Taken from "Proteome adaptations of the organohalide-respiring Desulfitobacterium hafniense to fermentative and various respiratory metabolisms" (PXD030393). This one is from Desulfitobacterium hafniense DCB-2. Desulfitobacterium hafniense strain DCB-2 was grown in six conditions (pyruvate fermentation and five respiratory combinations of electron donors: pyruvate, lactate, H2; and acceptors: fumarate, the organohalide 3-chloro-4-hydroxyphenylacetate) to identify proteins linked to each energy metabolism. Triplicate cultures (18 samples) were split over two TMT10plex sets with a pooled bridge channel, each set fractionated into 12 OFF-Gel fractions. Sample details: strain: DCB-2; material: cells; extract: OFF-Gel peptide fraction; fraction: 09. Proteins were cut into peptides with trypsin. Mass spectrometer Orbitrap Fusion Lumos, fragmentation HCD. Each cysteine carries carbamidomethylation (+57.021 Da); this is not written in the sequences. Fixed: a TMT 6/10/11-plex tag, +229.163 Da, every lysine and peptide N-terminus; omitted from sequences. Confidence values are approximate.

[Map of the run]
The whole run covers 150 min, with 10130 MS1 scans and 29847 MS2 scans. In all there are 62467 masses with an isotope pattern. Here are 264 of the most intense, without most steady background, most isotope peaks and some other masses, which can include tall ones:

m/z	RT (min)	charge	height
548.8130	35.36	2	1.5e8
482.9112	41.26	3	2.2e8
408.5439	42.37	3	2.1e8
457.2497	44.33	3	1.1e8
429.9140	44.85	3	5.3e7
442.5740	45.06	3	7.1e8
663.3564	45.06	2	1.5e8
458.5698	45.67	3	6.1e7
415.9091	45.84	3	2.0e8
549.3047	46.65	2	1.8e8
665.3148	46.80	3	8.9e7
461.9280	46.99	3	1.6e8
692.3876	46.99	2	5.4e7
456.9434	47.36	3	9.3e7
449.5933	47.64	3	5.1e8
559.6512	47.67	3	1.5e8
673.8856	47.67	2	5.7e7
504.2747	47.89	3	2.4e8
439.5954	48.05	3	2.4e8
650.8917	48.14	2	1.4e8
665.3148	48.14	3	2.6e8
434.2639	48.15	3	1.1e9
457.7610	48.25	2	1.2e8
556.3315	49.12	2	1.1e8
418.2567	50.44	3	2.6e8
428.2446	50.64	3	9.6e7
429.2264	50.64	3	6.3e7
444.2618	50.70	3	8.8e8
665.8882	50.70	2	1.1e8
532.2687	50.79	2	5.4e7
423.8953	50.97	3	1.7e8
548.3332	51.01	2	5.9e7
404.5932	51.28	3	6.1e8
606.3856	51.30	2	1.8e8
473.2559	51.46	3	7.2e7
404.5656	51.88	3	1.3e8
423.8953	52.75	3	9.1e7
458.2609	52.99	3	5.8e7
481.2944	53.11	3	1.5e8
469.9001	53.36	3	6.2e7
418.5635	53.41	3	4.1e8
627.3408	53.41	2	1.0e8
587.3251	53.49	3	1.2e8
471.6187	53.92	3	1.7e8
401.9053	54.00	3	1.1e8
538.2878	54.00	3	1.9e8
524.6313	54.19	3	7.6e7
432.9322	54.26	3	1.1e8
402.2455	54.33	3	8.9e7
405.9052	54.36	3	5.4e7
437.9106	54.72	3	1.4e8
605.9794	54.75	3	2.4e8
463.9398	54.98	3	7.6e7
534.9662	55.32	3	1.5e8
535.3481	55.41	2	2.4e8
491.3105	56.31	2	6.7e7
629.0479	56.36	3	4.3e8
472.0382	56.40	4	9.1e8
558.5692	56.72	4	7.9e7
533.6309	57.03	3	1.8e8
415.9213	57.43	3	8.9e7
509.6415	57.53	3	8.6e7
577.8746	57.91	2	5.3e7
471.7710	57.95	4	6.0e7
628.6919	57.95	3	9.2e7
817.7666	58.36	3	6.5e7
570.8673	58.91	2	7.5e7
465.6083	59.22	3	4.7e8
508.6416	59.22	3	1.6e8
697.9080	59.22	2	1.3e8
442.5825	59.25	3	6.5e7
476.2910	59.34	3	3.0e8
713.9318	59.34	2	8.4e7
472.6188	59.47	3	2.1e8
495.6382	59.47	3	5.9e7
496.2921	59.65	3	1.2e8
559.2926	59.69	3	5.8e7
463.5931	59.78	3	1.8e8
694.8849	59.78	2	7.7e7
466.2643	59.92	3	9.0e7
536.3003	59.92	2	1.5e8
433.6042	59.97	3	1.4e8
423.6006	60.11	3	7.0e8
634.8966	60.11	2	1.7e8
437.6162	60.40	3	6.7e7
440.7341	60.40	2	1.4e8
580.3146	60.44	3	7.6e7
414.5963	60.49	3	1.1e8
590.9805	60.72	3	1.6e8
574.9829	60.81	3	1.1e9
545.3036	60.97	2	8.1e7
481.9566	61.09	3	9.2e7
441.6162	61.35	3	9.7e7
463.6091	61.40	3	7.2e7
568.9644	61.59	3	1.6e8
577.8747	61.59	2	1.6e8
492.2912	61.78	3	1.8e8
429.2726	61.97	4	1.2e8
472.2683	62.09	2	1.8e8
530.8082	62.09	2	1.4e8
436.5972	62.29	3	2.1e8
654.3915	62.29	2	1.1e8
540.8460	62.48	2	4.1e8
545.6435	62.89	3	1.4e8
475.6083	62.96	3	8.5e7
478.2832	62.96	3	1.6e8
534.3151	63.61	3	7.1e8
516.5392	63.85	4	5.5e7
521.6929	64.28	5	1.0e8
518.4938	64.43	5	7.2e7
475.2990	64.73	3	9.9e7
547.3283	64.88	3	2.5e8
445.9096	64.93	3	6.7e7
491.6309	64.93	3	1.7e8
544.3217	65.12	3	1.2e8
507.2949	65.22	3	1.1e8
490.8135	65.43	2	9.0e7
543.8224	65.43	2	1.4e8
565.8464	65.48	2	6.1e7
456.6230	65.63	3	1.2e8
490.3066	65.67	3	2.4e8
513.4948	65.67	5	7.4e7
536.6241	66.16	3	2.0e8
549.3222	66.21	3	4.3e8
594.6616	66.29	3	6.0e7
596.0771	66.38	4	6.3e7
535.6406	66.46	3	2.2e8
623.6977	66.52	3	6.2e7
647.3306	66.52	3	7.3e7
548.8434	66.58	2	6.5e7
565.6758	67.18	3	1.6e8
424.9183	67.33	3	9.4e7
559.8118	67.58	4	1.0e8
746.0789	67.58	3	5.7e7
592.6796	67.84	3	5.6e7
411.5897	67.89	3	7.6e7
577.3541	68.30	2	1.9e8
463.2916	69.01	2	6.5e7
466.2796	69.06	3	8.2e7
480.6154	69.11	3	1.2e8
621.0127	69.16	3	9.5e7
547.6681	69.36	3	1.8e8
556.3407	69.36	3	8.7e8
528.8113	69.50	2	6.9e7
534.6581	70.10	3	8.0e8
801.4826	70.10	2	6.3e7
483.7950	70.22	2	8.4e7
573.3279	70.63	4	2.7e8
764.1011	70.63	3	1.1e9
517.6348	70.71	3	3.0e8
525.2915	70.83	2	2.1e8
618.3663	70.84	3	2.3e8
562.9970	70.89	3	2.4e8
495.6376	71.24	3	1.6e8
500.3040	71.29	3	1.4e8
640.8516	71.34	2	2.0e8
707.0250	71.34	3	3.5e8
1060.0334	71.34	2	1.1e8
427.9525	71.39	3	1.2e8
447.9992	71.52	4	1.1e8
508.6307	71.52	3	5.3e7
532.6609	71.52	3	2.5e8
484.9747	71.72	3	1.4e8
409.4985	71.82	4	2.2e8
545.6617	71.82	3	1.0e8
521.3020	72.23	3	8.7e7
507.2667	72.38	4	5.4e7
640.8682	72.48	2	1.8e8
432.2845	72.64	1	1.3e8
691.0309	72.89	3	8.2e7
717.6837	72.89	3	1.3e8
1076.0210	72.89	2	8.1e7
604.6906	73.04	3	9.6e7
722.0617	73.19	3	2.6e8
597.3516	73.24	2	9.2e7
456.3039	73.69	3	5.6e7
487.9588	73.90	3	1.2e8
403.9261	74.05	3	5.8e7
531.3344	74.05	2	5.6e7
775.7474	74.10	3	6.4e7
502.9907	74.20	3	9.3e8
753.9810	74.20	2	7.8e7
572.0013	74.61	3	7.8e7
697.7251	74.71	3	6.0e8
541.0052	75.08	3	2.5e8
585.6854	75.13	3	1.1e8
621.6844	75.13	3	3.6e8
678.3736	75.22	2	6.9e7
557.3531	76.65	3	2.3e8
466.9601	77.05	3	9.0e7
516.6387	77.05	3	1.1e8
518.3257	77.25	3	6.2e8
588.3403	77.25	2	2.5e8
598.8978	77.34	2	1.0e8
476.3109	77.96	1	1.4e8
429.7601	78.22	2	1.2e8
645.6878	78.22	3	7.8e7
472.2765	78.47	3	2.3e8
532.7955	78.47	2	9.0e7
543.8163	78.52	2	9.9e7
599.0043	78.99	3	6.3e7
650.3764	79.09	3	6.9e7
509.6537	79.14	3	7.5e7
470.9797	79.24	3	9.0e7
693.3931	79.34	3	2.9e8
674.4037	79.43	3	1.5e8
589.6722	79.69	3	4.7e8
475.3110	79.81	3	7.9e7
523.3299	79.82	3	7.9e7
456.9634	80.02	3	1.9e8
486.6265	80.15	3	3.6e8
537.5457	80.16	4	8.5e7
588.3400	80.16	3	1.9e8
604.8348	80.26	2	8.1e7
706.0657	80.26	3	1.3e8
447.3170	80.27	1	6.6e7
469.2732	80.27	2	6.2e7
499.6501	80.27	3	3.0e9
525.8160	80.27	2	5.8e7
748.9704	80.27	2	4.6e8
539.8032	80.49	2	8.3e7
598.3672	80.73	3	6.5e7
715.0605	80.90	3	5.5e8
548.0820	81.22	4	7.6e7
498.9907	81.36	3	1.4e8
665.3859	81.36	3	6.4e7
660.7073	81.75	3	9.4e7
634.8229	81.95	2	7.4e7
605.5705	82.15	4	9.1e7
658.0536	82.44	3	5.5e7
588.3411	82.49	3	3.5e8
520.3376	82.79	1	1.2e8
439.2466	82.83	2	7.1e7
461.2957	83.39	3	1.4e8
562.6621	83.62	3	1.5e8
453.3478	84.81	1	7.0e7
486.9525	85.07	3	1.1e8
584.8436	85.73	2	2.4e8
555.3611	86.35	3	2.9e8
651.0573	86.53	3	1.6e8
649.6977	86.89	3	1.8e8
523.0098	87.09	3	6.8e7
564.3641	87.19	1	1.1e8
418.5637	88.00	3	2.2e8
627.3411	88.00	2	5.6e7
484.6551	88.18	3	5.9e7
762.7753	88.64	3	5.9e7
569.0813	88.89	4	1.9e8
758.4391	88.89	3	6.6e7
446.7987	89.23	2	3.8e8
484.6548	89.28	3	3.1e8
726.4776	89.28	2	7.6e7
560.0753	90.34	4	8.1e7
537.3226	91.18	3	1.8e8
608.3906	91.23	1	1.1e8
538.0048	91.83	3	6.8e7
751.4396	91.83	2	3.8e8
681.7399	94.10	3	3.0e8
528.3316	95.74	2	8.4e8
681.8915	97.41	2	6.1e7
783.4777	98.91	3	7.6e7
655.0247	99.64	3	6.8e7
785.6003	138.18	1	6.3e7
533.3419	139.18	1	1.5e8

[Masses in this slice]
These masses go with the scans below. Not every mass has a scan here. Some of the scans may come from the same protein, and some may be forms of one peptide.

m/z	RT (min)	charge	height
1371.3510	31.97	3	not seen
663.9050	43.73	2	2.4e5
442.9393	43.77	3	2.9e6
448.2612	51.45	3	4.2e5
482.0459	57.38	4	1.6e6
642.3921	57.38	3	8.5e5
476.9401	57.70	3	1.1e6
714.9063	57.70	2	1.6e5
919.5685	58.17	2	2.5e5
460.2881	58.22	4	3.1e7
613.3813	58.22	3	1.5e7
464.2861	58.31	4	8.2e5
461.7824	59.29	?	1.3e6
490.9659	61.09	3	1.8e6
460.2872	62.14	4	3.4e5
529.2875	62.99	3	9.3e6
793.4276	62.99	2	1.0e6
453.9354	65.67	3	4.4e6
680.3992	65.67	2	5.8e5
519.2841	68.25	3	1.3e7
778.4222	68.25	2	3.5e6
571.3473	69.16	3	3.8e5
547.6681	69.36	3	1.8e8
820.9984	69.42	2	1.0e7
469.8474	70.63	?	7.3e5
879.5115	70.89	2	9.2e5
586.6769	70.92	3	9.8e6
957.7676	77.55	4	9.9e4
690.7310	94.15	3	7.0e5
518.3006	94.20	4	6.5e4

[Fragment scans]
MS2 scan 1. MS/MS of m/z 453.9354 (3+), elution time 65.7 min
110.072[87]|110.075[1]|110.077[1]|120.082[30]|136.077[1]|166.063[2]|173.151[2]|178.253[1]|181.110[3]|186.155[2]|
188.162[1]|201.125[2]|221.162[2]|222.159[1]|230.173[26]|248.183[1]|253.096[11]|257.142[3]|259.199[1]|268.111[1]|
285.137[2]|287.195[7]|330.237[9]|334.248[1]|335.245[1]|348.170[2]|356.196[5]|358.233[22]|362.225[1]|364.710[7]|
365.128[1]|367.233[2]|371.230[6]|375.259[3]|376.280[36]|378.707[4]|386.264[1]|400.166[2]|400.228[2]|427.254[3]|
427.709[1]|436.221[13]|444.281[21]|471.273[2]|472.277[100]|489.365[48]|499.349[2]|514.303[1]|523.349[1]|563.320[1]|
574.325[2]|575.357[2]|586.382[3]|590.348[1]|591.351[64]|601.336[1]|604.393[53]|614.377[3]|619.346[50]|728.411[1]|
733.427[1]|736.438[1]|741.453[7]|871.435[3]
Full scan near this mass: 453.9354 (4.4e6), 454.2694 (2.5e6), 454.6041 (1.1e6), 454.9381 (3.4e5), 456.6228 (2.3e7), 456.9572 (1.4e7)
Assigned peaks: 376.28 = y1 +K, 489.37 = y2 +L, 604.39 = y3 +D, 741.45 = y4 +H, 371.23 = y4^2, 287.20 = b1 +G, 358.23 = b2 +A, 472.28 = b3 +N, 619.35 = b4 +F, 378.71 = b5^2 +H, 871.44 = b6 +D, 436.22 = b6^2, 586.38 = y3-H2O, 362.23 = y4-H2O^2, 601.34 = b4-H2O, 427.71 = b6-NH3^2, 259.20 = a1, 330.24 = a2, 444.28 = a3, 591.35 = a4, 253.10 = int HD, 257.14 = int FH-CO, 285.14 = int FH, 400.17 = int FHD, 110.07 = imm. H, 120.08 = imm. F, 230.17 = whole tag
Possible identities: {"GANFHDLK": "confident, 99%"}

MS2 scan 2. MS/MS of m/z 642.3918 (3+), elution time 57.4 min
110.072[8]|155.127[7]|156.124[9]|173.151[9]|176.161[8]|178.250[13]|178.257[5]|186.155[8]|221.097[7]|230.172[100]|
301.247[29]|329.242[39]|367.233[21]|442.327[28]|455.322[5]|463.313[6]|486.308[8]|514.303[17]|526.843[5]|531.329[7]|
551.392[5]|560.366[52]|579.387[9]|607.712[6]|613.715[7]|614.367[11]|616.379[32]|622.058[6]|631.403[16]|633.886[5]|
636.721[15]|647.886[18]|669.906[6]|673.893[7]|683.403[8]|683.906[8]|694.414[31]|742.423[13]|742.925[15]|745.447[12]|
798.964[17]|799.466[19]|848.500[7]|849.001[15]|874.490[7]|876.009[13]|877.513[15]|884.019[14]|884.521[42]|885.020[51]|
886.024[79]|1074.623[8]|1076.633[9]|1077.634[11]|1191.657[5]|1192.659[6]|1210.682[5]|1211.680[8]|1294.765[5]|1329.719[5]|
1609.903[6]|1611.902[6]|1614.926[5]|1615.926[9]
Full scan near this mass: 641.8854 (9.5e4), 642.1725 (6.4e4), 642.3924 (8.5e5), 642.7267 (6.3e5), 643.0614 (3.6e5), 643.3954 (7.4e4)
Assigned peaks: 463.31 = y2 +KS, 560.37 = y3 +P, 631.40 = y4 +A, 745.45 = y5 +N, 874.49 = y6 +E, 616.38 = y7^2 +K, 673.89 = y8^2 +D, 742.42 = y9^2 +H, 798.96 = y10^2 +L, 329.24 = b1 +V, 442.33 = b2 +L, 579.39 = b3 +H, 694.41 = b4 +D, 1294.77 = b7 +KEN, 647.89 = b7^2, 683.40 = b8^2 +A, 301.25 = a1, 551.39 = a3, 636.72 = precursor-NH3^3, 110.07 = imm. H, 230.17 = whole tag, 683.91 = b8^2 M+1, 742.93 = y9^2 M+1, 799.47 = y10^2 M+1
Possible identities: {"VLHDKENAPKS": "confident, 99%"}

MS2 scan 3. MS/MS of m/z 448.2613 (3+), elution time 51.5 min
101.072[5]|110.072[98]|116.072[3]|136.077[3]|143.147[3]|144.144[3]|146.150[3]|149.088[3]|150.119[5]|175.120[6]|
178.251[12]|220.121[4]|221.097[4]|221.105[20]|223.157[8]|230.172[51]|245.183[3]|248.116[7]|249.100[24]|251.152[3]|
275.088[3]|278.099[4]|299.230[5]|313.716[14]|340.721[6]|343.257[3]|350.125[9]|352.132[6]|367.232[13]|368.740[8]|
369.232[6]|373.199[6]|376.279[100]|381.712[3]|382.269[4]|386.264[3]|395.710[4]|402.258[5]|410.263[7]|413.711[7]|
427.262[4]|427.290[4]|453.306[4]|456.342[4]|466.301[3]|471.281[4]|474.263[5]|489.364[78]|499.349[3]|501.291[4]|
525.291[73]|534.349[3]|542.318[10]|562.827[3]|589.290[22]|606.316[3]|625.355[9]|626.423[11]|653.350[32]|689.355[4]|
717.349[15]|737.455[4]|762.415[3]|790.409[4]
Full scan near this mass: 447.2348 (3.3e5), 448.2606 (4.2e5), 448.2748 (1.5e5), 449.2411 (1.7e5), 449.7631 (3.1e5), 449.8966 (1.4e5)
Assigned peaks: 376.28 = y1 +K, 489.36 = y2 +I, 245.18 = y2^2, 626.42 = y3 +H, 313.72 = y3^2, 474.26 = b2 +PM(+15.99), 589.29 = b3 +D, 717.35 = b4 +Q, 737.46 = y4-NH3, 369.23 = y4-NH3^2, 410.26 = b2-CH4SO, 525.29 = b3-CH4SO, 653.35 = b4-CH4SO, 790.41 = b5-CH4SO, 299.23 = a1, 689.36 = a4, 223.16 = int HI-CO, 251.15 = int HI, 101.07 = imm. Q, 110.07 = imm. H, 230.17 = whole tag
Possible identities: {"PM(+15.99)DQHIK": "likely, 80%", "P(+15.99)MDQHIK": "unlikely, 15%"}
The fragments leave the site open.

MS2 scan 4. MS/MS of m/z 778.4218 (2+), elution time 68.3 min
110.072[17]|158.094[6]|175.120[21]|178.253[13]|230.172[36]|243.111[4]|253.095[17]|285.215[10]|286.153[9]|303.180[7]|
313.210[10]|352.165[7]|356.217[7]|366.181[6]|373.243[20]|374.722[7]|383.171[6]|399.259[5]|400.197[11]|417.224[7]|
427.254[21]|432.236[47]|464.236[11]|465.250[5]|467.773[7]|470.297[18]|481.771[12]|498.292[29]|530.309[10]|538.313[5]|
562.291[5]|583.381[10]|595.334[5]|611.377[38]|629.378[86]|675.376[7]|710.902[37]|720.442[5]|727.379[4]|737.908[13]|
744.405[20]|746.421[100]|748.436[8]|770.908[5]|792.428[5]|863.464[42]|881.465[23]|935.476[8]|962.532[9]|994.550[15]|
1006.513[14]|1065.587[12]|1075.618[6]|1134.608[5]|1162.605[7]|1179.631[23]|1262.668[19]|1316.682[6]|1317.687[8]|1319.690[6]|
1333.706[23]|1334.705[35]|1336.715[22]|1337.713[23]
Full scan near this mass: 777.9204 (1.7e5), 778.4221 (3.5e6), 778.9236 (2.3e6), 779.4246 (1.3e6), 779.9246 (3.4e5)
Assigned peaks: 175.12 = y1 +R, 303.18 = y2 +Q, 417.22 = y3 +N, 530.31 = y4 +L, 629.38 = y5 +V, 744.41 = y6 +D, 881.47 = y7 +H, 994.55 = y8 +L, 1065.59 = y9 +A, 1179.63 = y10 +N, 562.29 = b3 +M(+15.99)NA, 675.38 = b4 +L, 464.24 = b6^2 +HD, 158.09 = y1-NH3, 286.15 = y2-NH3, 400.20 = y3-NH3, 727.38 = y6-NH3, 1162.61 = y10-NH3, 427.25 = b2-CH4SO, 498.29 = b3-CH4SO, 611.38 = b4-CH4SO, 748.44 = b5-CH4SO, 863.46 = b6-CH4SO, 962.53 = b7-CH4SO, 1075.62 = b8-CH4SO, 746.42 = precursor-CH4SO^2, 352.17 = int HDV, 366.18 = int LHD, 465.25 = int LHDV, 110.07 = imm. H, 230.17 = whole tag
Possible identities: {"M(+15.99)NALHDVLNQR": "confident, 99%"}

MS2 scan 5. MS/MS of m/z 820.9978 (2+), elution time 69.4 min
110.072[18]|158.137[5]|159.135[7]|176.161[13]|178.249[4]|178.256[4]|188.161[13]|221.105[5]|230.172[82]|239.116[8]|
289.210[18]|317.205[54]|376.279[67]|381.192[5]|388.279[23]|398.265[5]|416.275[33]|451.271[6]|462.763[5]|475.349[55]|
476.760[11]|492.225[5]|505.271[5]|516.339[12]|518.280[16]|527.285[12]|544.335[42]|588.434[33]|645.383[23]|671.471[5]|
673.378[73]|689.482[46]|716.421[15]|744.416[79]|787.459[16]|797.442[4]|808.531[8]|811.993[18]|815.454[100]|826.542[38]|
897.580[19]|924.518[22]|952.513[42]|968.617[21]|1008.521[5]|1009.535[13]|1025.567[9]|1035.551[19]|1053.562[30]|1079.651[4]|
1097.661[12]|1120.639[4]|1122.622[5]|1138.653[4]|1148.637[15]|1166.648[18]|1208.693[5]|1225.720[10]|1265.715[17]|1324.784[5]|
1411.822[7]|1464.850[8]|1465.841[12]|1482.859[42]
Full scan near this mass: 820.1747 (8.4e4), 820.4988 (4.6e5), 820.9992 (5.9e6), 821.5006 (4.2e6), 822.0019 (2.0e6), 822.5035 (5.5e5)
Assigned peaks: 376.28 = y1 +K, 475.35 = y2 +V, 588.43 = y3 +I, 689.48 = y4 +T, 826.54 = y5 +H, 897.58 = y6 +A, 968.62 = y7 +A, 1097.66 = y8 +E, 1225.72 = y9 +Q, 1324.78 = y10 +V, 317.21 = b1 +S, 416.28 = b2 +V, 544.34 = b3 +Q, 673.38 = b4 +E, 744.42 = b5 +A, 815.45 = b6 +A, 952.51 = b7 +H, 476.76 = b7^2, 1053.56 = b8 +T, 527.29 = b8^2, 1166.65 = b9 +I, 1265.72 = b10 +V, 671.47 = y4-H2O, 808.53 = y5-H2O, 1079.65 = y8-H2O, 1208.69 = y9-NH3, 398.27 = b2-H2O, 797.44 = b6-H2O, 1035.55 = b8-H2O, 518.28 = b8-H2O^2, 1148.64 = b9-H2O, 289.21 = a1, 388.28 = a2, 516.34 = a3, 645.38 = a4, 716.42 = a5, 787.46 = a6, 924.52 = a7, 1025.57 = a8, 1138.65 = a9, 811.99 = precursor-H2O^2, 221.11 = int HT-H2O, 239.12 = int HT, 381.19 = int AAHT, 451.27 = int HTIV, 110.07 = imm. H, 230.17 = whole tag
Possible identities: {"SVQEAAHTIVK": "confident, 99%"}

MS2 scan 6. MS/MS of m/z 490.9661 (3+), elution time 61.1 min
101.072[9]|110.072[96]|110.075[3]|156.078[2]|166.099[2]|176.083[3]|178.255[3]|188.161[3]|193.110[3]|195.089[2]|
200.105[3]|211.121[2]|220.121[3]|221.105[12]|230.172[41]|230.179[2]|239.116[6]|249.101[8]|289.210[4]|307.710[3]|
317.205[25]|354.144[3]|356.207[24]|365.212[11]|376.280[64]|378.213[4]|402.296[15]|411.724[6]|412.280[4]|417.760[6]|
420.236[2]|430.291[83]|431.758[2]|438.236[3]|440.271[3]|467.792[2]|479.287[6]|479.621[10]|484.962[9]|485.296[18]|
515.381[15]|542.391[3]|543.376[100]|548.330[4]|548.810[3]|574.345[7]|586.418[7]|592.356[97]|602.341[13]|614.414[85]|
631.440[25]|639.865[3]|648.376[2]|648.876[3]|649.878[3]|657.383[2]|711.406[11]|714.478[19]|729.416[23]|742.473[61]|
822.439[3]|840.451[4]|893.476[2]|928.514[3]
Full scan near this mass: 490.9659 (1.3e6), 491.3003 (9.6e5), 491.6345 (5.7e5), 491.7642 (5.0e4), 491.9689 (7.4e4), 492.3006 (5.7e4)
Assigned peaks: 376.28 = y1 +K, 592.36 = y3 +TD, 729.42 = y4 +H, 365.21 = y4^2, 928.51 = y6 +AQ, 317.21 = b1 +S, 430.29 = b2 +L, 543.38 = b3 +I, 614.41 = b4 +A, 742.47 = b5 +Q, 440.27 = b6^2 +H, 574.35 = y3-H2O, 711.41 = y4-H2O, 356.21 = y4-H2O^2, 840.45 = y5-NH3, 420.24 = y5-H2O^2, 412.28 = b2-H2O, 431.76 = b6-NH3^2, 289.21 = a1, 402.30 = a2, 515.38 = a3, 586.42 = a4, 714.48 = a5, 484.96 = precursor-H2O^3, 200.11 = int AQ, 211.12 = int HT-CO, 221.11 = int HT-H2O, 239.12 = int HT, 354.14 = int HTD, 101.07 = imm. Q, 110.07 = imm. H, 230.17 = whole tag
Possible identities: {"SLIAQHTDK": "confident, 99%"}

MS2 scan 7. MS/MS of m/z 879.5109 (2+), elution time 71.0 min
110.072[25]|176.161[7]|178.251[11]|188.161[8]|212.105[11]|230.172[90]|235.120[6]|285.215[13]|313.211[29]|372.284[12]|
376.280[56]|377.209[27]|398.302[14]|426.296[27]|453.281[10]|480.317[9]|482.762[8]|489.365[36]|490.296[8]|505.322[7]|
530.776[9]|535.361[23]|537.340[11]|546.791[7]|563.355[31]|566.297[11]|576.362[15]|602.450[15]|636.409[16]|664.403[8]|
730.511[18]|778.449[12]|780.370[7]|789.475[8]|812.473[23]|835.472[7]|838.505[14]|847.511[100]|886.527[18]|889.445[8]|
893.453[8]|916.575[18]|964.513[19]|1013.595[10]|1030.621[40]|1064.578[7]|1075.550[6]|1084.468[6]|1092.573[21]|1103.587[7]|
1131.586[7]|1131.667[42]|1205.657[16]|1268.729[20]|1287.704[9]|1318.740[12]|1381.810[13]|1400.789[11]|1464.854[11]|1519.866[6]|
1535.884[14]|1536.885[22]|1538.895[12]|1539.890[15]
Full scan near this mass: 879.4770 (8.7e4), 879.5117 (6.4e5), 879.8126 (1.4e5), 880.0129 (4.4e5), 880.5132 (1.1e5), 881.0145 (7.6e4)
Assigned peaks: 376.28 = y1 +K, 489.37 = y2 +L, 602.45 = y3 +L, 730.51 = y4 +Q, 916.58 = y6 +GE, 1030.62 = y7 +N, 1131.67 = y8 +T, 1268.73 = y9 +H, 1381.81 = y10 +L, 377.21 = b1 +M(+15.99), 490.30 = b2 +L, 1013.60 = y7-NH3, 426.30 = b2-CH4SO, 563.36 = b3-CH4SO, 664.40 = b4-CH4SO, 778.45 = b5-CH4SO, 835.47 = b6-CH4SO, 964.51 = b7-CH4SO, 1092.57 = b8-CH4SO, 1205.66 = b9-CH4SO, 1318.74 = b10-CH4SO, 847.51 = precursor-CH4SO^2, 110.07 = imm. H, 230.17 = whole tag
Possible identities: {"M(+15.99)LHTNGEQLLK": "confident, 99%"}

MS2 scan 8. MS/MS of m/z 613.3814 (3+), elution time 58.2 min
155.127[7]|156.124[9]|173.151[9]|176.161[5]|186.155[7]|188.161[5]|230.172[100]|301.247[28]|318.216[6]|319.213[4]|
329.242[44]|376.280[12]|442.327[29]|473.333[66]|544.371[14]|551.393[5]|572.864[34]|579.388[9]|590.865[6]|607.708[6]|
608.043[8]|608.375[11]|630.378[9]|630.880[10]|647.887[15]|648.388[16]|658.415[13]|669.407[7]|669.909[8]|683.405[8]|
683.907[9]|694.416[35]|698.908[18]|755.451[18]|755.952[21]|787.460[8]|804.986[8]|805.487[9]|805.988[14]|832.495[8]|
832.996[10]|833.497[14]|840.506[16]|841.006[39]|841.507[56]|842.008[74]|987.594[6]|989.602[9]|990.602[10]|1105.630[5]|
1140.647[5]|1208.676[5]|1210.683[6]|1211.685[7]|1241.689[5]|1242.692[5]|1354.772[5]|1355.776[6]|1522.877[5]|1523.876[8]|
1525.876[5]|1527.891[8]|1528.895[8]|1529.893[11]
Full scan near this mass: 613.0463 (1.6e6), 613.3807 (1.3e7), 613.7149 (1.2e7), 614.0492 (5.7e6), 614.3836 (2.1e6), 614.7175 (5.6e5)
Against scan 2, the neutral mass is about 87.03 Da lighter. The peaks in common include scan 2's b1, b2, b3, b4, b7^2 and b8^2. Moved by the same mass: scan 2's y2 to 376.28 (y1 here), y3 to 473.33 (y2 here), y4 to 544.37 (y3 here), y5 to 658.42 (y4 here), y6 to 787.46 (y5 here).
Assigned peaks: 376.28 = y1 +K, 473.33 = y2 +P, 544.37 = y3 +A, 658.42 = y4 +N, 787.46 = y5 +E, 572.86 = y6^2 +K, 630.38 = y7^2 +D, 698.91 = y8^2 +H, 755.45 = y9^2 +L, 329.24 = b1 +V, 442.33 = b2 +L, 579.39 = b3 +H, 694.42 = b4 +D, 590.87 = b6^2 +KE, 647.89 = b7^2 +N, 683.41 = b8^2 +A, 301.25 = a1, 551.39 = a3, 607.71 = precursor-NH3^3, 230.17 = whole tag, 608.04 = precursor-NH3^3 M+1, 608.38 = precursor-NH3^3 M+2, 630.88 = y7^2 M+1, 648.39 = b7^2 M+1, 683.91 = b8^2 M+1, 755.95 = y9^2 M+1
Possible identities: {"VLHDKENAPK": "confident, 99%"}

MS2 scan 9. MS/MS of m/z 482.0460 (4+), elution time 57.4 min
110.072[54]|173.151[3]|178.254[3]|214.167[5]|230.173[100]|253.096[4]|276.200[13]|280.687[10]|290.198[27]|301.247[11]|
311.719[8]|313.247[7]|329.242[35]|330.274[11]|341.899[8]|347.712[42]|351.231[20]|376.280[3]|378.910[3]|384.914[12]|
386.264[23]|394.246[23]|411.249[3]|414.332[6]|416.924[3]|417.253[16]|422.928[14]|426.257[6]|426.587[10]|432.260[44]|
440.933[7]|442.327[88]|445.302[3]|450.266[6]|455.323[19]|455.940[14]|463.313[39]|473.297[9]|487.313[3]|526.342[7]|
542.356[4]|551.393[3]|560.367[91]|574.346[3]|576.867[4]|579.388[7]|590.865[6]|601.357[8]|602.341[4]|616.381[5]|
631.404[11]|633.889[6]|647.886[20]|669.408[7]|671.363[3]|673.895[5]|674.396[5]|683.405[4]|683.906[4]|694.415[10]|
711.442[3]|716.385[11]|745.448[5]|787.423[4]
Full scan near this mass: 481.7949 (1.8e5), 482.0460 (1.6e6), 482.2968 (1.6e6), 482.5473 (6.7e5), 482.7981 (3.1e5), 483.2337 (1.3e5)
Same neutral mass as scan 2, in a different charge state and at about the same time. The peaks in common include that scan's b7^2, b8^2, y2, y3, y4, y5, y7^2 and y8^2.
Assigned peaks: 463.31 = y2 +KS, 560.37 = y3 +P, 280.69 = y3^2, 631.40 = y4 +A, 745.45 = y5 +N, 616.38 = y7^2 +KE, 673.90 = y8^2 +D, 329.24 = b1 +V, 442.33 = b2 +L, 579.39 = b3 +H, 290.20 = b3^2, 694.42 = b4 +D, 347.71 = b4^2, 526.34 = b5^2 +K, 351.23 = b5^3, 590.87 = b6^2 +E, 394.25 = b6^3, 647.89 = b7^2 +N, 432.26 = b7^3, 683.41 = b8^2 +A, 455.94 = b8^3, 445.30 = y2-H2O, 542.36 = y3-H2O, 674.40 = b8-H2O^2, 301.25 = a1, 414.33 = a2, 551.39 = a3, 253.10 = int HD, 455.32 = int PK, 473.30 = int DK, 487.31 = int KE, 601.36 = int KEN, 602.34 = int DKE, 716.39 = int DKEN, 110.07 = imm. H, 230.17 = whole tag, 683.91 = b8^2 M+1
Possible identities: {"VLHDKENAPKS": "confident, 99%"}

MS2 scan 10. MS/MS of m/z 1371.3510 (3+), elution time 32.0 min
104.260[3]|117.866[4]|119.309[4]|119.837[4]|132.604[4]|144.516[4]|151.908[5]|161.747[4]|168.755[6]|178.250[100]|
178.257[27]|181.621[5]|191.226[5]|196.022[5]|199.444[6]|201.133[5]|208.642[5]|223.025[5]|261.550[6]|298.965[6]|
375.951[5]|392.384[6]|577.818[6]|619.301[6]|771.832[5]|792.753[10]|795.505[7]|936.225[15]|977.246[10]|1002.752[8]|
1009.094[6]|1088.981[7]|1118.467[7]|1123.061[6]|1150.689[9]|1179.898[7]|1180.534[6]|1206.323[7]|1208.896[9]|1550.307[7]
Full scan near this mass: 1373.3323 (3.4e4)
Assigned peaks: no assignments
Possible identities: unassigned

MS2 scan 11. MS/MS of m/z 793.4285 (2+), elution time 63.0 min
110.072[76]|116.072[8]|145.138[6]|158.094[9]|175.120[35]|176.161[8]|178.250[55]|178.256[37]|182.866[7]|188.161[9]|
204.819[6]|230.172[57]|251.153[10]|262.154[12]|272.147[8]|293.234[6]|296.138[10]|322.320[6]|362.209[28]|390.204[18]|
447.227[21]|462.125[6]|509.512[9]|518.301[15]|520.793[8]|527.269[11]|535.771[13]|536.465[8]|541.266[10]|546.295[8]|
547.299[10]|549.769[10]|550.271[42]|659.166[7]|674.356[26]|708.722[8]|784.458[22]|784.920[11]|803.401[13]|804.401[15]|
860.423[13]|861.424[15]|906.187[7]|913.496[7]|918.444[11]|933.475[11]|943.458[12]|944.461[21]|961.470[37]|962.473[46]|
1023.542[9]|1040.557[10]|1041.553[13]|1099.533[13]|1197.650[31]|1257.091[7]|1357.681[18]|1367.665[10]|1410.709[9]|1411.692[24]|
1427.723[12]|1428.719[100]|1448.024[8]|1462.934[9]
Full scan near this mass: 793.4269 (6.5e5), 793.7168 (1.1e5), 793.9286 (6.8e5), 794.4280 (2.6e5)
Assigned peaks: 175.12 = y1 +R, 262.15 = y2 +S, 1040.56 = y9, 390.20 = b1 +C, 447.23 = b2 +G, 546.30 = b3 +V, 674.36 = b4 +Q, 803.40 = b5 +E, 860.42 = b6 +G, 961.47 = b7 +T, 549.77 = b8^2 +H, 158.09 = y1-NH3, 943.46 = b7-H2O, 362.21 = a1, 518.30 = a3, 933.48 = a7, 784.92 = precursor-NH3^2, 296.14 = int GTH, 110.07 = imm. H, 230.17 = whole tag, 1041.55 = y9 M+1
Possible identities: {"CGVQEGTHLLSR": "confident, 99%"}

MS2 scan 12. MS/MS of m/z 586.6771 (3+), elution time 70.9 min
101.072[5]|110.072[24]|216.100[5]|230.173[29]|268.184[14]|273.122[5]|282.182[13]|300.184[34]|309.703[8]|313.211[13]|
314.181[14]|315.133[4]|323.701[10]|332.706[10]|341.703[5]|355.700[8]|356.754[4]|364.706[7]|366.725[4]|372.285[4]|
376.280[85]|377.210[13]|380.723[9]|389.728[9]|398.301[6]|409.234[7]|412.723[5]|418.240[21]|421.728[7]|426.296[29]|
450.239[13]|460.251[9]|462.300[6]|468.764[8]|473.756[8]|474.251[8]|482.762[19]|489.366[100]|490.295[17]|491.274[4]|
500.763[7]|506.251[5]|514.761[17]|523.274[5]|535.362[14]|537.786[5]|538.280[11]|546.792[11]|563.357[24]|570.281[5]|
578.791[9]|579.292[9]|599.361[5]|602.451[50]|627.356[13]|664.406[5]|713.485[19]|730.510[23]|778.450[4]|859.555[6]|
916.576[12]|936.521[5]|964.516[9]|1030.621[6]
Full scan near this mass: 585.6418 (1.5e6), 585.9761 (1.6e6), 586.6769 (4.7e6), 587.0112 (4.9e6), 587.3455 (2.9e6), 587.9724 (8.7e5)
Same neutral mass as scan 7, in a different charge state and at about the same time. The peaks in common include that scan's b1, b2, y1, y2, y3, y4, y6 and y7.
Assigned peaks: 376.28 = y1 +K, 489.37 = y2 +L, 602.45 = y3 +L, 730.51 = y4 +Q, 859.56 = y5 +E, 916.58 = y6 +G, 1030.62 = y7 +N, 377.21 = b1 +M(+15.99), 490.30 = b2 +L, 627.36 = b3 +H, 314.18 = b3^2, 364.71 = b4^2 +T, 421.73 = b5^2 +N, 450.24 = b6^2 +G, 514.76 = b7^2 +E, 578.79 = b8^2 +Q, 713.49 = y4-NH3, 426.30 = b2-CH4SO, 563.36 = b3-CH4SO, 664.41 = b4-CH4SO, 355.70 = b4-H2O^2, 778.45 = b5-CH4SO, 412.72 = b5-H2O^2, 964.52 = b7-CH4SO, 506.25 = b7-NH3^2, 570.28 = b8-NH3^2, 462.30 = a2, 599.36 = a3, 216.10 = int TN, 273.12 = int TNG, 315.13 = int GEQ, 101.07 = imm. Q, 110.07 = imm. H, 230.17 = whole tag, 579.29 = b8^2 M+1
Possible identities: {"M(+15.99)LHTNGEQLLK": "confident, 99%"}

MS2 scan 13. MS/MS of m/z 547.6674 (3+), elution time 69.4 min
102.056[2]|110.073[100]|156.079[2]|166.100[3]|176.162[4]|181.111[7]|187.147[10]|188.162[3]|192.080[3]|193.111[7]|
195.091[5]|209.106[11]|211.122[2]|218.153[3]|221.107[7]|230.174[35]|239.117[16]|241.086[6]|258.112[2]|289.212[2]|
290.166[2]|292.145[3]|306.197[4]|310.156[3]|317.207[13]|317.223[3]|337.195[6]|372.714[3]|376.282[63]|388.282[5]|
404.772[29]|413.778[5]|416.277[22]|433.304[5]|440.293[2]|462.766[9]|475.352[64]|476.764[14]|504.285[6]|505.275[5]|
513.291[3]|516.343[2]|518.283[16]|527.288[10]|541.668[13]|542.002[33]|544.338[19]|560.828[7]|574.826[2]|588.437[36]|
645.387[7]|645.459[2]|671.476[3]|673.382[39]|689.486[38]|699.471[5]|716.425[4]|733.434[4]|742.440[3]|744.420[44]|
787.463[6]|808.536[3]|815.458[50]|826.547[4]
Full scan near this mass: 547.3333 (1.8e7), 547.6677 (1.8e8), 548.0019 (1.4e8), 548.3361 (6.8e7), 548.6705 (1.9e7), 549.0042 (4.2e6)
Same neutral mass as scan 5, in a different charge state and at about the same time. Shared peaks include scan 5's b6, b7^2, b8^2, y1, y2, y3, y4 and y5.
Assigned peaks: 376.28 = y1 +K, 475.35 = y2 +V, 588.44 = y3 +I, 689.49 = y4 +T, 826.55 = y5 +H, 413.78 = y5^2, 317.21 = b1 +S, 416.28 = b2 +V, 544.34 = b3 +Q, 673.38 = b4 +E, 744.42 = b5 +A, 815.46 = b6 +A, 476.76 = b7^2 +H, 527.29 = b8^2 +T, 671.48 = y4-H2O, 808.54 = y5-H2O, 404.77 = y5-H2O^2, 440.29 = y6-H2O^2, 518.28 = b8-H2O^2, 574.83 = b9-H2O^2, 289.21 = a1, 388.28 = a2, 516.34 = a3, 645.39 = a4, 716.43 = a5, 787.46 = a6, 541.67 = precursor-H2O^3, 181.11 = int AH-CO, 209.11 = int AH, 211.12 = int HT-CO, 221.11 = int HT-H2O, 239.12 = int HT, 258.11 = int QE, 292.15 = int AHT-H2O, 310.16 = int AHT, 102.06 = imm. E, 110.07 = imm. H, 230.17 = whole tag
Possible identities: {"SVQEAAHTIVK": "confident, 99%"}

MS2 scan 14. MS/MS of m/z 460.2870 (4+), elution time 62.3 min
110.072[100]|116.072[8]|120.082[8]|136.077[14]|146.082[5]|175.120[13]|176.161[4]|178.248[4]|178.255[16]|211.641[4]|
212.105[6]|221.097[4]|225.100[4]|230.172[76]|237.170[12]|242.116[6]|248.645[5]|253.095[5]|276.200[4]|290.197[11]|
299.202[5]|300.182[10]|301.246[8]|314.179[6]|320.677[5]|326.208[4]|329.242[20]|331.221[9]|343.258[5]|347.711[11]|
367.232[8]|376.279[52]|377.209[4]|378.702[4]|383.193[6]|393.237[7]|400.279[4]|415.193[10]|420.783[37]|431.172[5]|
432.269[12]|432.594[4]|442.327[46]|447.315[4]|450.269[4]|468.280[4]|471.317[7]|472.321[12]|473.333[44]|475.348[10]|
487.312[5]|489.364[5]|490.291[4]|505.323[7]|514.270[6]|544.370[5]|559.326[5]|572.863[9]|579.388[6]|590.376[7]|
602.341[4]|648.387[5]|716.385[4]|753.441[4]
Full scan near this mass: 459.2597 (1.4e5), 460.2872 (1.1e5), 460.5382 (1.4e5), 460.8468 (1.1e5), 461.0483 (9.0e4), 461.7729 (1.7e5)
The same neutral mass as scan 8, in a different charge state, but 4 min later. Shared peaks include scan 8's b1, b2, b3, y1, y2, y3 and y6^2.
Assigned peaks: 376.28 = y1 +K, 473.33 = y2 +P, 237.17 = y2^2, 544.37 = y3 +A, 572.86 = y6^2 +KEN, 329.24 = b1 +V, 442.33 = b2 +L, 579.39 = b3 +H, 290.20 = b3^2, 347.71 = b4^2 +D, 301.25 = a1, 225.10 = int HD-CO, 253.10 = int HD, 487.31 = int KE, 602.34 = int DKE, 716.39 = int DKEN, 110.07 = imm. H, 230.17 = whole tag
Possible identities: {"VLHDKENAPK": "confident, 99%"}

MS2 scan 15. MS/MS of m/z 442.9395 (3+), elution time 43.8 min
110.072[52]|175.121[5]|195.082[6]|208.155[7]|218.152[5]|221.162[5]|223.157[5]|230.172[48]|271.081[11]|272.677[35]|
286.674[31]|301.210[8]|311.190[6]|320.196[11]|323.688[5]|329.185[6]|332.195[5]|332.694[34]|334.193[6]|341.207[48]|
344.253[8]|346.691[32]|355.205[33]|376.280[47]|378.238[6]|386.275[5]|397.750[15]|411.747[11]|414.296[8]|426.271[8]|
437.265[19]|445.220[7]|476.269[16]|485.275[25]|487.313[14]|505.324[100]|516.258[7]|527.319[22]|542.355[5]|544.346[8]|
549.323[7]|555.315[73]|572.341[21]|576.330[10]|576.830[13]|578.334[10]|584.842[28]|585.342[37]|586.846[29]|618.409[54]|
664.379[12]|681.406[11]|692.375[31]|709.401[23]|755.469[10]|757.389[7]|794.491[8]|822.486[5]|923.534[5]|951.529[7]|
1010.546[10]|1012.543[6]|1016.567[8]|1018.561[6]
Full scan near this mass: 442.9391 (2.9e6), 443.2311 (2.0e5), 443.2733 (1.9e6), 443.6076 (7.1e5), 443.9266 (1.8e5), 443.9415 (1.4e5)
Assigned peaks: 376.28 = y1 +K, 505.32 = y2 +E, 618.41 = y3 +L, 755.47 = y4 +H, 378.24 = y4^2, 386.28 = b1 +R, 572.34 = b3 +GE, 286.67 = b3^2, 709.40 = b4 +H, 355.21 = b4^2, 822.49 = b5 +L, 411.75 = b5^2, 951.53 = b6 +E, 476.27 = b6^2, 487.31 = y2-H2O, 426.27 = b2-NH3, 555.32 = b3-NH3, 692.38 = b4-NH3, 346.69 = b4-NH3^2, 544.35 = a3, 681.41 = a4, 794.49 = a5, 923.53 = a6, 437.27 = precursor-NH3^3, 110.07 = imm. H, 230.17 = whole tag
Possible identities: {"RGEHLEK": "confident, 98%"}

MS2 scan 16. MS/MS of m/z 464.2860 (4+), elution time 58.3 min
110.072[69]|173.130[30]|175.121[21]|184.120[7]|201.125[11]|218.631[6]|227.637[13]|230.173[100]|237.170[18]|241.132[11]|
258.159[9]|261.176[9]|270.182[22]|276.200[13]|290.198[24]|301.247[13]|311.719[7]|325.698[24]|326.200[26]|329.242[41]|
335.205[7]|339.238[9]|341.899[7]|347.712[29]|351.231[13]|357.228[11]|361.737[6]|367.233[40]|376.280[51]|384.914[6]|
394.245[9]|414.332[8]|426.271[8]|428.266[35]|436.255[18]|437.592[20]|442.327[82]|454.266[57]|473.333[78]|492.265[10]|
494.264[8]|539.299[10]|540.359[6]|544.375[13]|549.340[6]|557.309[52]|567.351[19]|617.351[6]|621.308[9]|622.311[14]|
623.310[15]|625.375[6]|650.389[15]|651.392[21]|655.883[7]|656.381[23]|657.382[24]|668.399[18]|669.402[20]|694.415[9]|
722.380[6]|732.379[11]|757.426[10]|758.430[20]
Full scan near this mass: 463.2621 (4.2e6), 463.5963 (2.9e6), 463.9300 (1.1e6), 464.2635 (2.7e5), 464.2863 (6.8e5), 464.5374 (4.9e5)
Assigned peaks: no assignments
Possible identities: none found

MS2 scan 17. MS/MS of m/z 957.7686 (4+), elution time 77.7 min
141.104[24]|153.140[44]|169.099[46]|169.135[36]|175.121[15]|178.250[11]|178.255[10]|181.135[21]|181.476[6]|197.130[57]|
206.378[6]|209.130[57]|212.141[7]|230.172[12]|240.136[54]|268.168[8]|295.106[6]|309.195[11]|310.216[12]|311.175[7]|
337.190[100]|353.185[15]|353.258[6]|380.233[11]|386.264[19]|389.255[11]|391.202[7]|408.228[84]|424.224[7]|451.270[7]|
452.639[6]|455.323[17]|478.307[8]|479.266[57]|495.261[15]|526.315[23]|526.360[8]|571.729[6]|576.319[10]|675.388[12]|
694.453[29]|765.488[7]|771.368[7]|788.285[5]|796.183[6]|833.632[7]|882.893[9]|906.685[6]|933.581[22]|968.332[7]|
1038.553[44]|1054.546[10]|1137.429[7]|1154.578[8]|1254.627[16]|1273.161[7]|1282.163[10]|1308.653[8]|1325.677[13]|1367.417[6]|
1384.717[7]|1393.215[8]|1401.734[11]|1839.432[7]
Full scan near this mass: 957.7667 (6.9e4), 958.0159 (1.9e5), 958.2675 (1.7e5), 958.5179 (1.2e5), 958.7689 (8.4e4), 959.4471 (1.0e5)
Assigned peaks: no assignments
Possible identities: none found

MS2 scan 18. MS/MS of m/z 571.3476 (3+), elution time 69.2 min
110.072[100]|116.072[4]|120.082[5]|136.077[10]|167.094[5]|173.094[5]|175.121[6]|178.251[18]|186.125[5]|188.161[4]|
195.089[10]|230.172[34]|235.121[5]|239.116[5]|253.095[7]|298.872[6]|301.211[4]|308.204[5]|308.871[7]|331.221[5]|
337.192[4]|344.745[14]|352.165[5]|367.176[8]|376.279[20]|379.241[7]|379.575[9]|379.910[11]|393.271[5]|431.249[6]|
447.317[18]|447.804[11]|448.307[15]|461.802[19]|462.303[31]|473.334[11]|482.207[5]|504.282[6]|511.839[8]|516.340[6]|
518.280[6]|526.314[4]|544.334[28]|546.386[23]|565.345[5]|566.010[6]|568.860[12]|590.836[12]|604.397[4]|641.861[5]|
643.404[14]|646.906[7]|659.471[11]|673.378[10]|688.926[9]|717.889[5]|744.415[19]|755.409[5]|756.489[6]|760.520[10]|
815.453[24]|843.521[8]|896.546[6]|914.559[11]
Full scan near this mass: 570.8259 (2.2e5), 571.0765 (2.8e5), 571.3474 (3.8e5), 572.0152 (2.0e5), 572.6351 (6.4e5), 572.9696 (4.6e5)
Compared with scan 5, the neutral mass is about 71.04 Da heavier. Shared peaks include scan 5's b3, b4, b5 and b6. Moved by the same mass: scan 5's y1 to 447.32 (y2 here), y2 to 546.39 (y3 here), y3 to 659.47 (y4 here), y4 to 760.52 (y5 here).
Assigned peaks: 447.32 = y2 +KA, 546.39 = y3 +V, 659.47 = y4 +I, 760.52 = y5 +T, 544.33 = b3 +SVQ, 673.38 = b4 +E, 744.42 = b5 +A, 815.45 = b6 +A, 518.28 = b8-H2O^2, 516.34 = a3, 565.35 = precursor-H2O^3, 110.07 = imm. H, 230.17 = whole tag
Possible identities: {"SVQEAAHTIVKA": "confident, 99%"}

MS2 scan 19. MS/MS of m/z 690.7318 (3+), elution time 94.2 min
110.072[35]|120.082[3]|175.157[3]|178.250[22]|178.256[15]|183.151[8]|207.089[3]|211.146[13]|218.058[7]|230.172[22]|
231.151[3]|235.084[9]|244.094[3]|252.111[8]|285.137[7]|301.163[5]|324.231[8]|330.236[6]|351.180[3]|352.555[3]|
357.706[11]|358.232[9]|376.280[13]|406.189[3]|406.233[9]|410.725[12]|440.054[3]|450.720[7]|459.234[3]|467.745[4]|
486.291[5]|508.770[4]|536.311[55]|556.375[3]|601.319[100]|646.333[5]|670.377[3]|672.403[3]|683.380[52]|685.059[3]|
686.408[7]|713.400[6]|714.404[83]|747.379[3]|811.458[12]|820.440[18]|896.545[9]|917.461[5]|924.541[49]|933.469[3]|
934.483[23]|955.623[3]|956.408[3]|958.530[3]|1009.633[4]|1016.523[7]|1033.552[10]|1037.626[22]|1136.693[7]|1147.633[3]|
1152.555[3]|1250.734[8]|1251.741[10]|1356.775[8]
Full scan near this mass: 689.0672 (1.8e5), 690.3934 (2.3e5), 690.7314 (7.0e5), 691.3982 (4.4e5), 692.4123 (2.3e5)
Assigned peaks: 376.28 = y1 +K, 536.31 = y2 +C, 683.38 = y3 +F, 820.44 = y4 +H, 410.73 = y4^2, 934.48 = y5 +N, 467.75 = y5^2, 1033.55 = y6 +V, 1356.78 = y9 +PLL, 358.23 = b1 +Q, 486.29 = b2 +Q, 601.32 = b3 +D, 714.40 = b4 +I, 811.46 = b5 +P, 924.54 = b6 +L, 1037.63 = b7 +L, 1136.69 = b8 +V, 1250.73 = b9 +N, 917.46 = y5-NH3, 459.23 = y5-NH3^2, 1016.52 = y6-NH3, 508.77 = y6-NH3^2, 670.38 = y9-NH3^2, 330.24 = a1, 686.41 = a4, 896.55 = a6, 1009.63 = a7, 685.06 = precursor-NH3^3, 183.15 = int IP-CO, 211.15 = int IP, 244.09 = int QD, 252.11 = int NH, 285.14 = int HF, 324.23 = int IPL, 351.18 = int VNH, 110.07 = imm. H, 120.08 = imm. F, 230.17 = whole tag, 1251.74 = b9 M+1
Possible identities: {"QQDIPLLVNHFCK": "confident, 99%"}

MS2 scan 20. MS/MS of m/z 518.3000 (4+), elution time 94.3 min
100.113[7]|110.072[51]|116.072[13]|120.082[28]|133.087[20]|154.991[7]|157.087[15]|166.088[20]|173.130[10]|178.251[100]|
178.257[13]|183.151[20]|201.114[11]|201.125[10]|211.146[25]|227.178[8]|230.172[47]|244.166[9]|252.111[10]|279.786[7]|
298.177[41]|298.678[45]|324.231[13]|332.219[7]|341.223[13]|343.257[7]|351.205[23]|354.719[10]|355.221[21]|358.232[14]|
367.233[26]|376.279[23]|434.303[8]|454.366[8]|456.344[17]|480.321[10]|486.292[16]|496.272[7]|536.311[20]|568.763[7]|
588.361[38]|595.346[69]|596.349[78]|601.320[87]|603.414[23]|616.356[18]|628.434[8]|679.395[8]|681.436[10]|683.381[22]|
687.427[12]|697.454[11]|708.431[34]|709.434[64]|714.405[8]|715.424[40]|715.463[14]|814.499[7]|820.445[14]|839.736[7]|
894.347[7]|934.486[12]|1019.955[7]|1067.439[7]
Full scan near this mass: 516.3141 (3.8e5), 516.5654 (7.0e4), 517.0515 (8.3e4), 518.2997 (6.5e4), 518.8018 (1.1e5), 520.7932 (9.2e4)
The same neutral mass as scan 19, in a different charge state and at about the same time. The peaks in common include scan 19's b2, b3, b4, y1, y2, y3, y4 and y5.
Assigned peaks: 376.28 = y1 +K, 536.31 = y2 +C, 683.38 = y3 +F, 820.45 = y4 +H, 934.49 = y5 +N, 358.23 = b1 +Q, 486.29 = b2 +Q, 601.32 = b3 +D, 714.41 = b4 +I, 324.23 = int IPL, 110.07 = imm. H, 120.08 = imm. F, 230.17 = whole tag
Possible identities: {"QQDIPLLVNHFCK": "confident, 99%"}

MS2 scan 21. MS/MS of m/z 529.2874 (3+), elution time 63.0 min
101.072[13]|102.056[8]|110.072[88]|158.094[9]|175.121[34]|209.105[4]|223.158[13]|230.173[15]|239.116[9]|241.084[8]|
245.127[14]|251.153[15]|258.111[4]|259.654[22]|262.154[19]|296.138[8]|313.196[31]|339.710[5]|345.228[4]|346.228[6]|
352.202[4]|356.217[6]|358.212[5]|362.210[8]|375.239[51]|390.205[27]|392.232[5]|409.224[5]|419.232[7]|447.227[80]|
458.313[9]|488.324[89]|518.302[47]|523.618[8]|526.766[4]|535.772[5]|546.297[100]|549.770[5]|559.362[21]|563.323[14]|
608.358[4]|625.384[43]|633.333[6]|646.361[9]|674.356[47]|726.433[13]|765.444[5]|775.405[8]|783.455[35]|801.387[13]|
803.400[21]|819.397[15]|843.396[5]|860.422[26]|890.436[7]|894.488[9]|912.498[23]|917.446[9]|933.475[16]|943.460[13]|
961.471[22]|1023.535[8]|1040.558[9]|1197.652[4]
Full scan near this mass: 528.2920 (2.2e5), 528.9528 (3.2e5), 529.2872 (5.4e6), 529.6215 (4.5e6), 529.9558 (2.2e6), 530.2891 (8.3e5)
Same neutral mass as scan 11, in a different charge state and at about the same time. Shared peaks include that scan's b4, b5, b6, b7, b8^2, y1, y2 and y9.
Assigned peaks: 175.12 = y1 +R, 262.15 = y2 +S, 375.24 = y3 +L, 488.32 = y4 +L, 625.38 = y5 +H, 313.20 = y5^2, 726.43 = y6 +T, 783.46 = y7 +G, 392.23 = y7^2, 912.50 = y8 +E, 1040.56 = y9 +Q, 390.21 = b1 +C, 447.23 = b2 +G, 546.30 = b3 +V, 674.36 = b4 +Q, 803.40 = b5 +E, 860.42 = b6 +G, 961.47 = b7 +T, 549.77 = b8^2 +H, 158.09 = y1-NH3, 245.13 = y2-NH3, 358.21 = y3-NH3, 608.36 = y5-NH3, 765.44 = y7-H2O, 894.49 = y8-H2O, 1023.54 = y9-NH3, 843.40 = b6-NH3, 943.46 = b7-H2O, 362.21 = a1, 419.23 = a2, 518.30 = a3, 646.36 = a4, 775.41 = a5, 933.48 = a7, 223.16 = int HL-CO, 239.12 = int TH, 251.15 = int HL, 258.11 = int QE, 296.14 = int GTH, 352.20 = int THL, 409.22 = int GTHL, 101.07 = imm. Q, 102.06 = imm. E, 110.07 = imm. H, 230.17 = whole tag
Possible identities: {"CGVQEGTHLLSR": "confident, 99%"}

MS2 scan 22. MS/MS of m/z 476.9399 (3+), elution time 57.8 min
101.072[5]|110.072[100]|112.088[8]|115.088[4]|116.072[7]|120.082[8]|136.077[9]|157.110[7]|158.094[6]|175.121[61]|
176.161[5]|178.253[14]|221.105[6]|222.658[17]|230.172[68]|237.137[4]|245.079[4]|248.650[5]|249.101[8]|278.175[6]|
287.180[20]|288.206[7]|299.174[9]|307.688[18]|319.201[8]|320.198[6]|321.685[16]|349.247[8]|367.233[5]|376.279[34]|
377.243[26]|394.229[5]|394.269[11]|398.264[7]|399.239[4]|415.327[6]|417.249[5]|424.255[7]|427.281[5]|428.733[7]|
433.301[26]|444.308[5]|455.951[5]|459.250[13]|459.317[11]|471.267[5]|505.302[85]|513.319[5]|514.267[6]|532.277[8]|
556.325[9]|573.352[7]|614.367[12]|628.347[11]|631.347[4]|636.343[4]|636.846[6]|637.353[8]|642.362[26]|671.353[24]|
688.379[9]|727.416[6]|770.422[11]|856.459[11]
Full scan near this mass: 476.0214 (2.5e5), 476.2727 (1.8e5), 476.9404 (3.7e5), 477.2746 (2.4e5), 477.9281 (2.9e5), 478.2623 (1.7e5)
Assigned peaks: 175.12 = y1 +R, 444.31 = y3 +LR, 222.66 = y3^2, 573.35 = y4 +E, 287.18 = y4^2, 688.38 = y5 +D, 394.23 = y6^2 +V, 377.24 = b1 +F, 505.30 = b2 +Q, 642.36 = b3 +H, 321.69 = b3^2, 856.46 = b5 +VD, 428.73 = b5^2, 157.11 = y1-H2O, 158.09 = y1-NH3, 427.28 = y3-NH3, 556.33 = y4-NH3, 278.18 = y4-H2O^2, 671.35 = y5-NH3, 770.42 = y6-NH3, 349.25 = a1, 614.37 = a3, 471.27 = precursor-NH3^3, 237.14 = int HV, 245.08 = int DE, 399.24 = int ELR, 514.27 = int DELR, 101.07 = imm. Q, 110.07 = imm. H, 112.09 = imm. R-NH3, 120.08 = imm. F, 230.17 = whole tag
Possible identities: {"FQHVDELRR": "confident, 99%"}

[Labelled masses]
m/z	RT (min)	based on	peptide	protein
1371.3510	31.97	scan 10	unassigned	-
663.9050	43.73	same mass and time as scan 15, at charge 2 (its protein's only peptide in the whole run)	RGEHLEK	pPIWI-RE three-gene island domain-containing protein (B8FVS5) (rests on one peptide)
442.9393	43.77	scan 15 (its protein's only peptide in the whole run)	RGEHLEK	pPIWI-RE three-gene island domain-containing protein (B8FVS5) (rests on one peptide)
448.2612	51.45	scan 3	PM(+15.99)DQHIK (site uncertain)	murA
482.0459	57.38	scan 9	VLHDKENAPKS	nitrite reductase (cytochrome; ammonia-forming) (B8FUH1)
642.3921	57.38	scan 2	VLHDKENAPKS	nitrite reductase (cytochrome; ammonia-forming) (B8FUH1)
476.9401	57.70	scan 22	FQHVDELRR	murA
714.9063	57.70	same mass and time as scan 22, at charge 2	FQHVDELRR	murA
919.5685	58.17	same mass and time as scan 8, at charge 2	VLHDKENAPK	nitrite reductase (cytochrome; ammonia-forming) (B8FUH1)
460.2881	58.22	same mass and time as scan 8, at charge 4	VLHDKENAPK	nitrite reductase (cytochrome; ammonia-forming) (B8FUH1)
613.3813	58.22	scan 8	VLHDKENAPK	nitrite reductase (cytochrome; ammonia-forming) (B8FUH1)
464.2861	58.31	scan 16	unassigned	-
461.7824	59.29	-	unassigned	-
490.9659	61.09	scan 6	SLIAQHTDK	Beta-lactamase domain protein (B8G0S0)
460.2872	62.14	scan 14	VLHDKENAPK	nitrite reductase (cytochrome; ammonia-forming) (B8FUH1)
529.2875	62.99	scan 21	CGVQEGTHLLSR	FMN-binding domain protein (B8FVZ5)
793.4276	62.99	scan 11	CGVQEGTHLLSR	FMN-binding domain protein (B8FVZ5)
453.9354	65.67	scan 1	GANFHDLK	nitrite reductase (cytochrome; ammonia-forming) (B8FUH1)
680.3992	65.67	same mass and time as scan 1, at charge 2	GANFHDLK	nitrite reductase (cytochrome; ammonia-forming) (B8FUH1)
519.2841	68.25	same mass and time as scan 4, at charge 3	M(+15.99)NALHDVLNQR	Beta-lactamase domain protein (B8G0S0)
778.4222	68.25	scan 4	M(+15.99)NALHDVLNQR	Beta-lactamase domain protein (B8G0S0)
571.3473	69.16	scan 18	SVQEAAHTIVKA	FMN-binding domain protein (B8FVZ5)
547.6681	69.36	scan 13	SVQEAAHTIVK	FMN-binding domain protein (B8FVZ5)
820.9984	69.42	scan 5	SVQEAAHTIVK	FMN-binding domain protein (B8FVZ5)
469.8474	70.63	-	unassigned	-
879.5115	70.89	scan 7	M(+15.99)LHTNGEQLLK	Beta-lactamase domain protein (B8G0S0)
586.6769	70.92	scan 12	M(+15.99)LHTNGEQLLK	Beta-lactamase domain protein (B8G0S0)
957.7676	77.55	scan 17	unassigned	-
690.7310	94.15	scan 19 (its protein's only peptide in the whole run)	QQDIPLLVNHFCK	Stage 0 sporulation protein A homolog (B8FZI3) (rests on one peptide)
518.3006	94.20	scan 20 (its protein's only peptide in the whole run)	QQDIPLLVNHFCK	Stage 0 sporulation protein A homolog (B8FZI3) (rests on one peptide)

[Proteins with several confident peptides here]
- Scans 1, 2, 8, 9 and 14: 3 peptides of nitrite reductase (cytochrome; ammonia-forming) (Dhaf_4234, B8FUH1). These scans cover residues 134-141 and 424-434 of its 434 residues.
- Scans 3 and 22: 2 peptides of UDP-N-acetylglucosamine 1-carboxyvinyltransferase (murA, B8FT54). These scans cover residues 124-130 and 333-341 of its 419 residues.
- Scans 4, 6, 7 and 12: 3 peptides of Beta-lactamase domain protein (Dhaf_0271, B8G0S0). These scans cover residues 1-11, 67-75 and 116-126 of its 425 residues.
- Scans 5, 11, 13, 18 and 21: 3 peptides of FMN-binding domain protein (Dhaf_0717, B8FVZ5). These scans cover residues 148-159 and 269-280 of its 393 residues.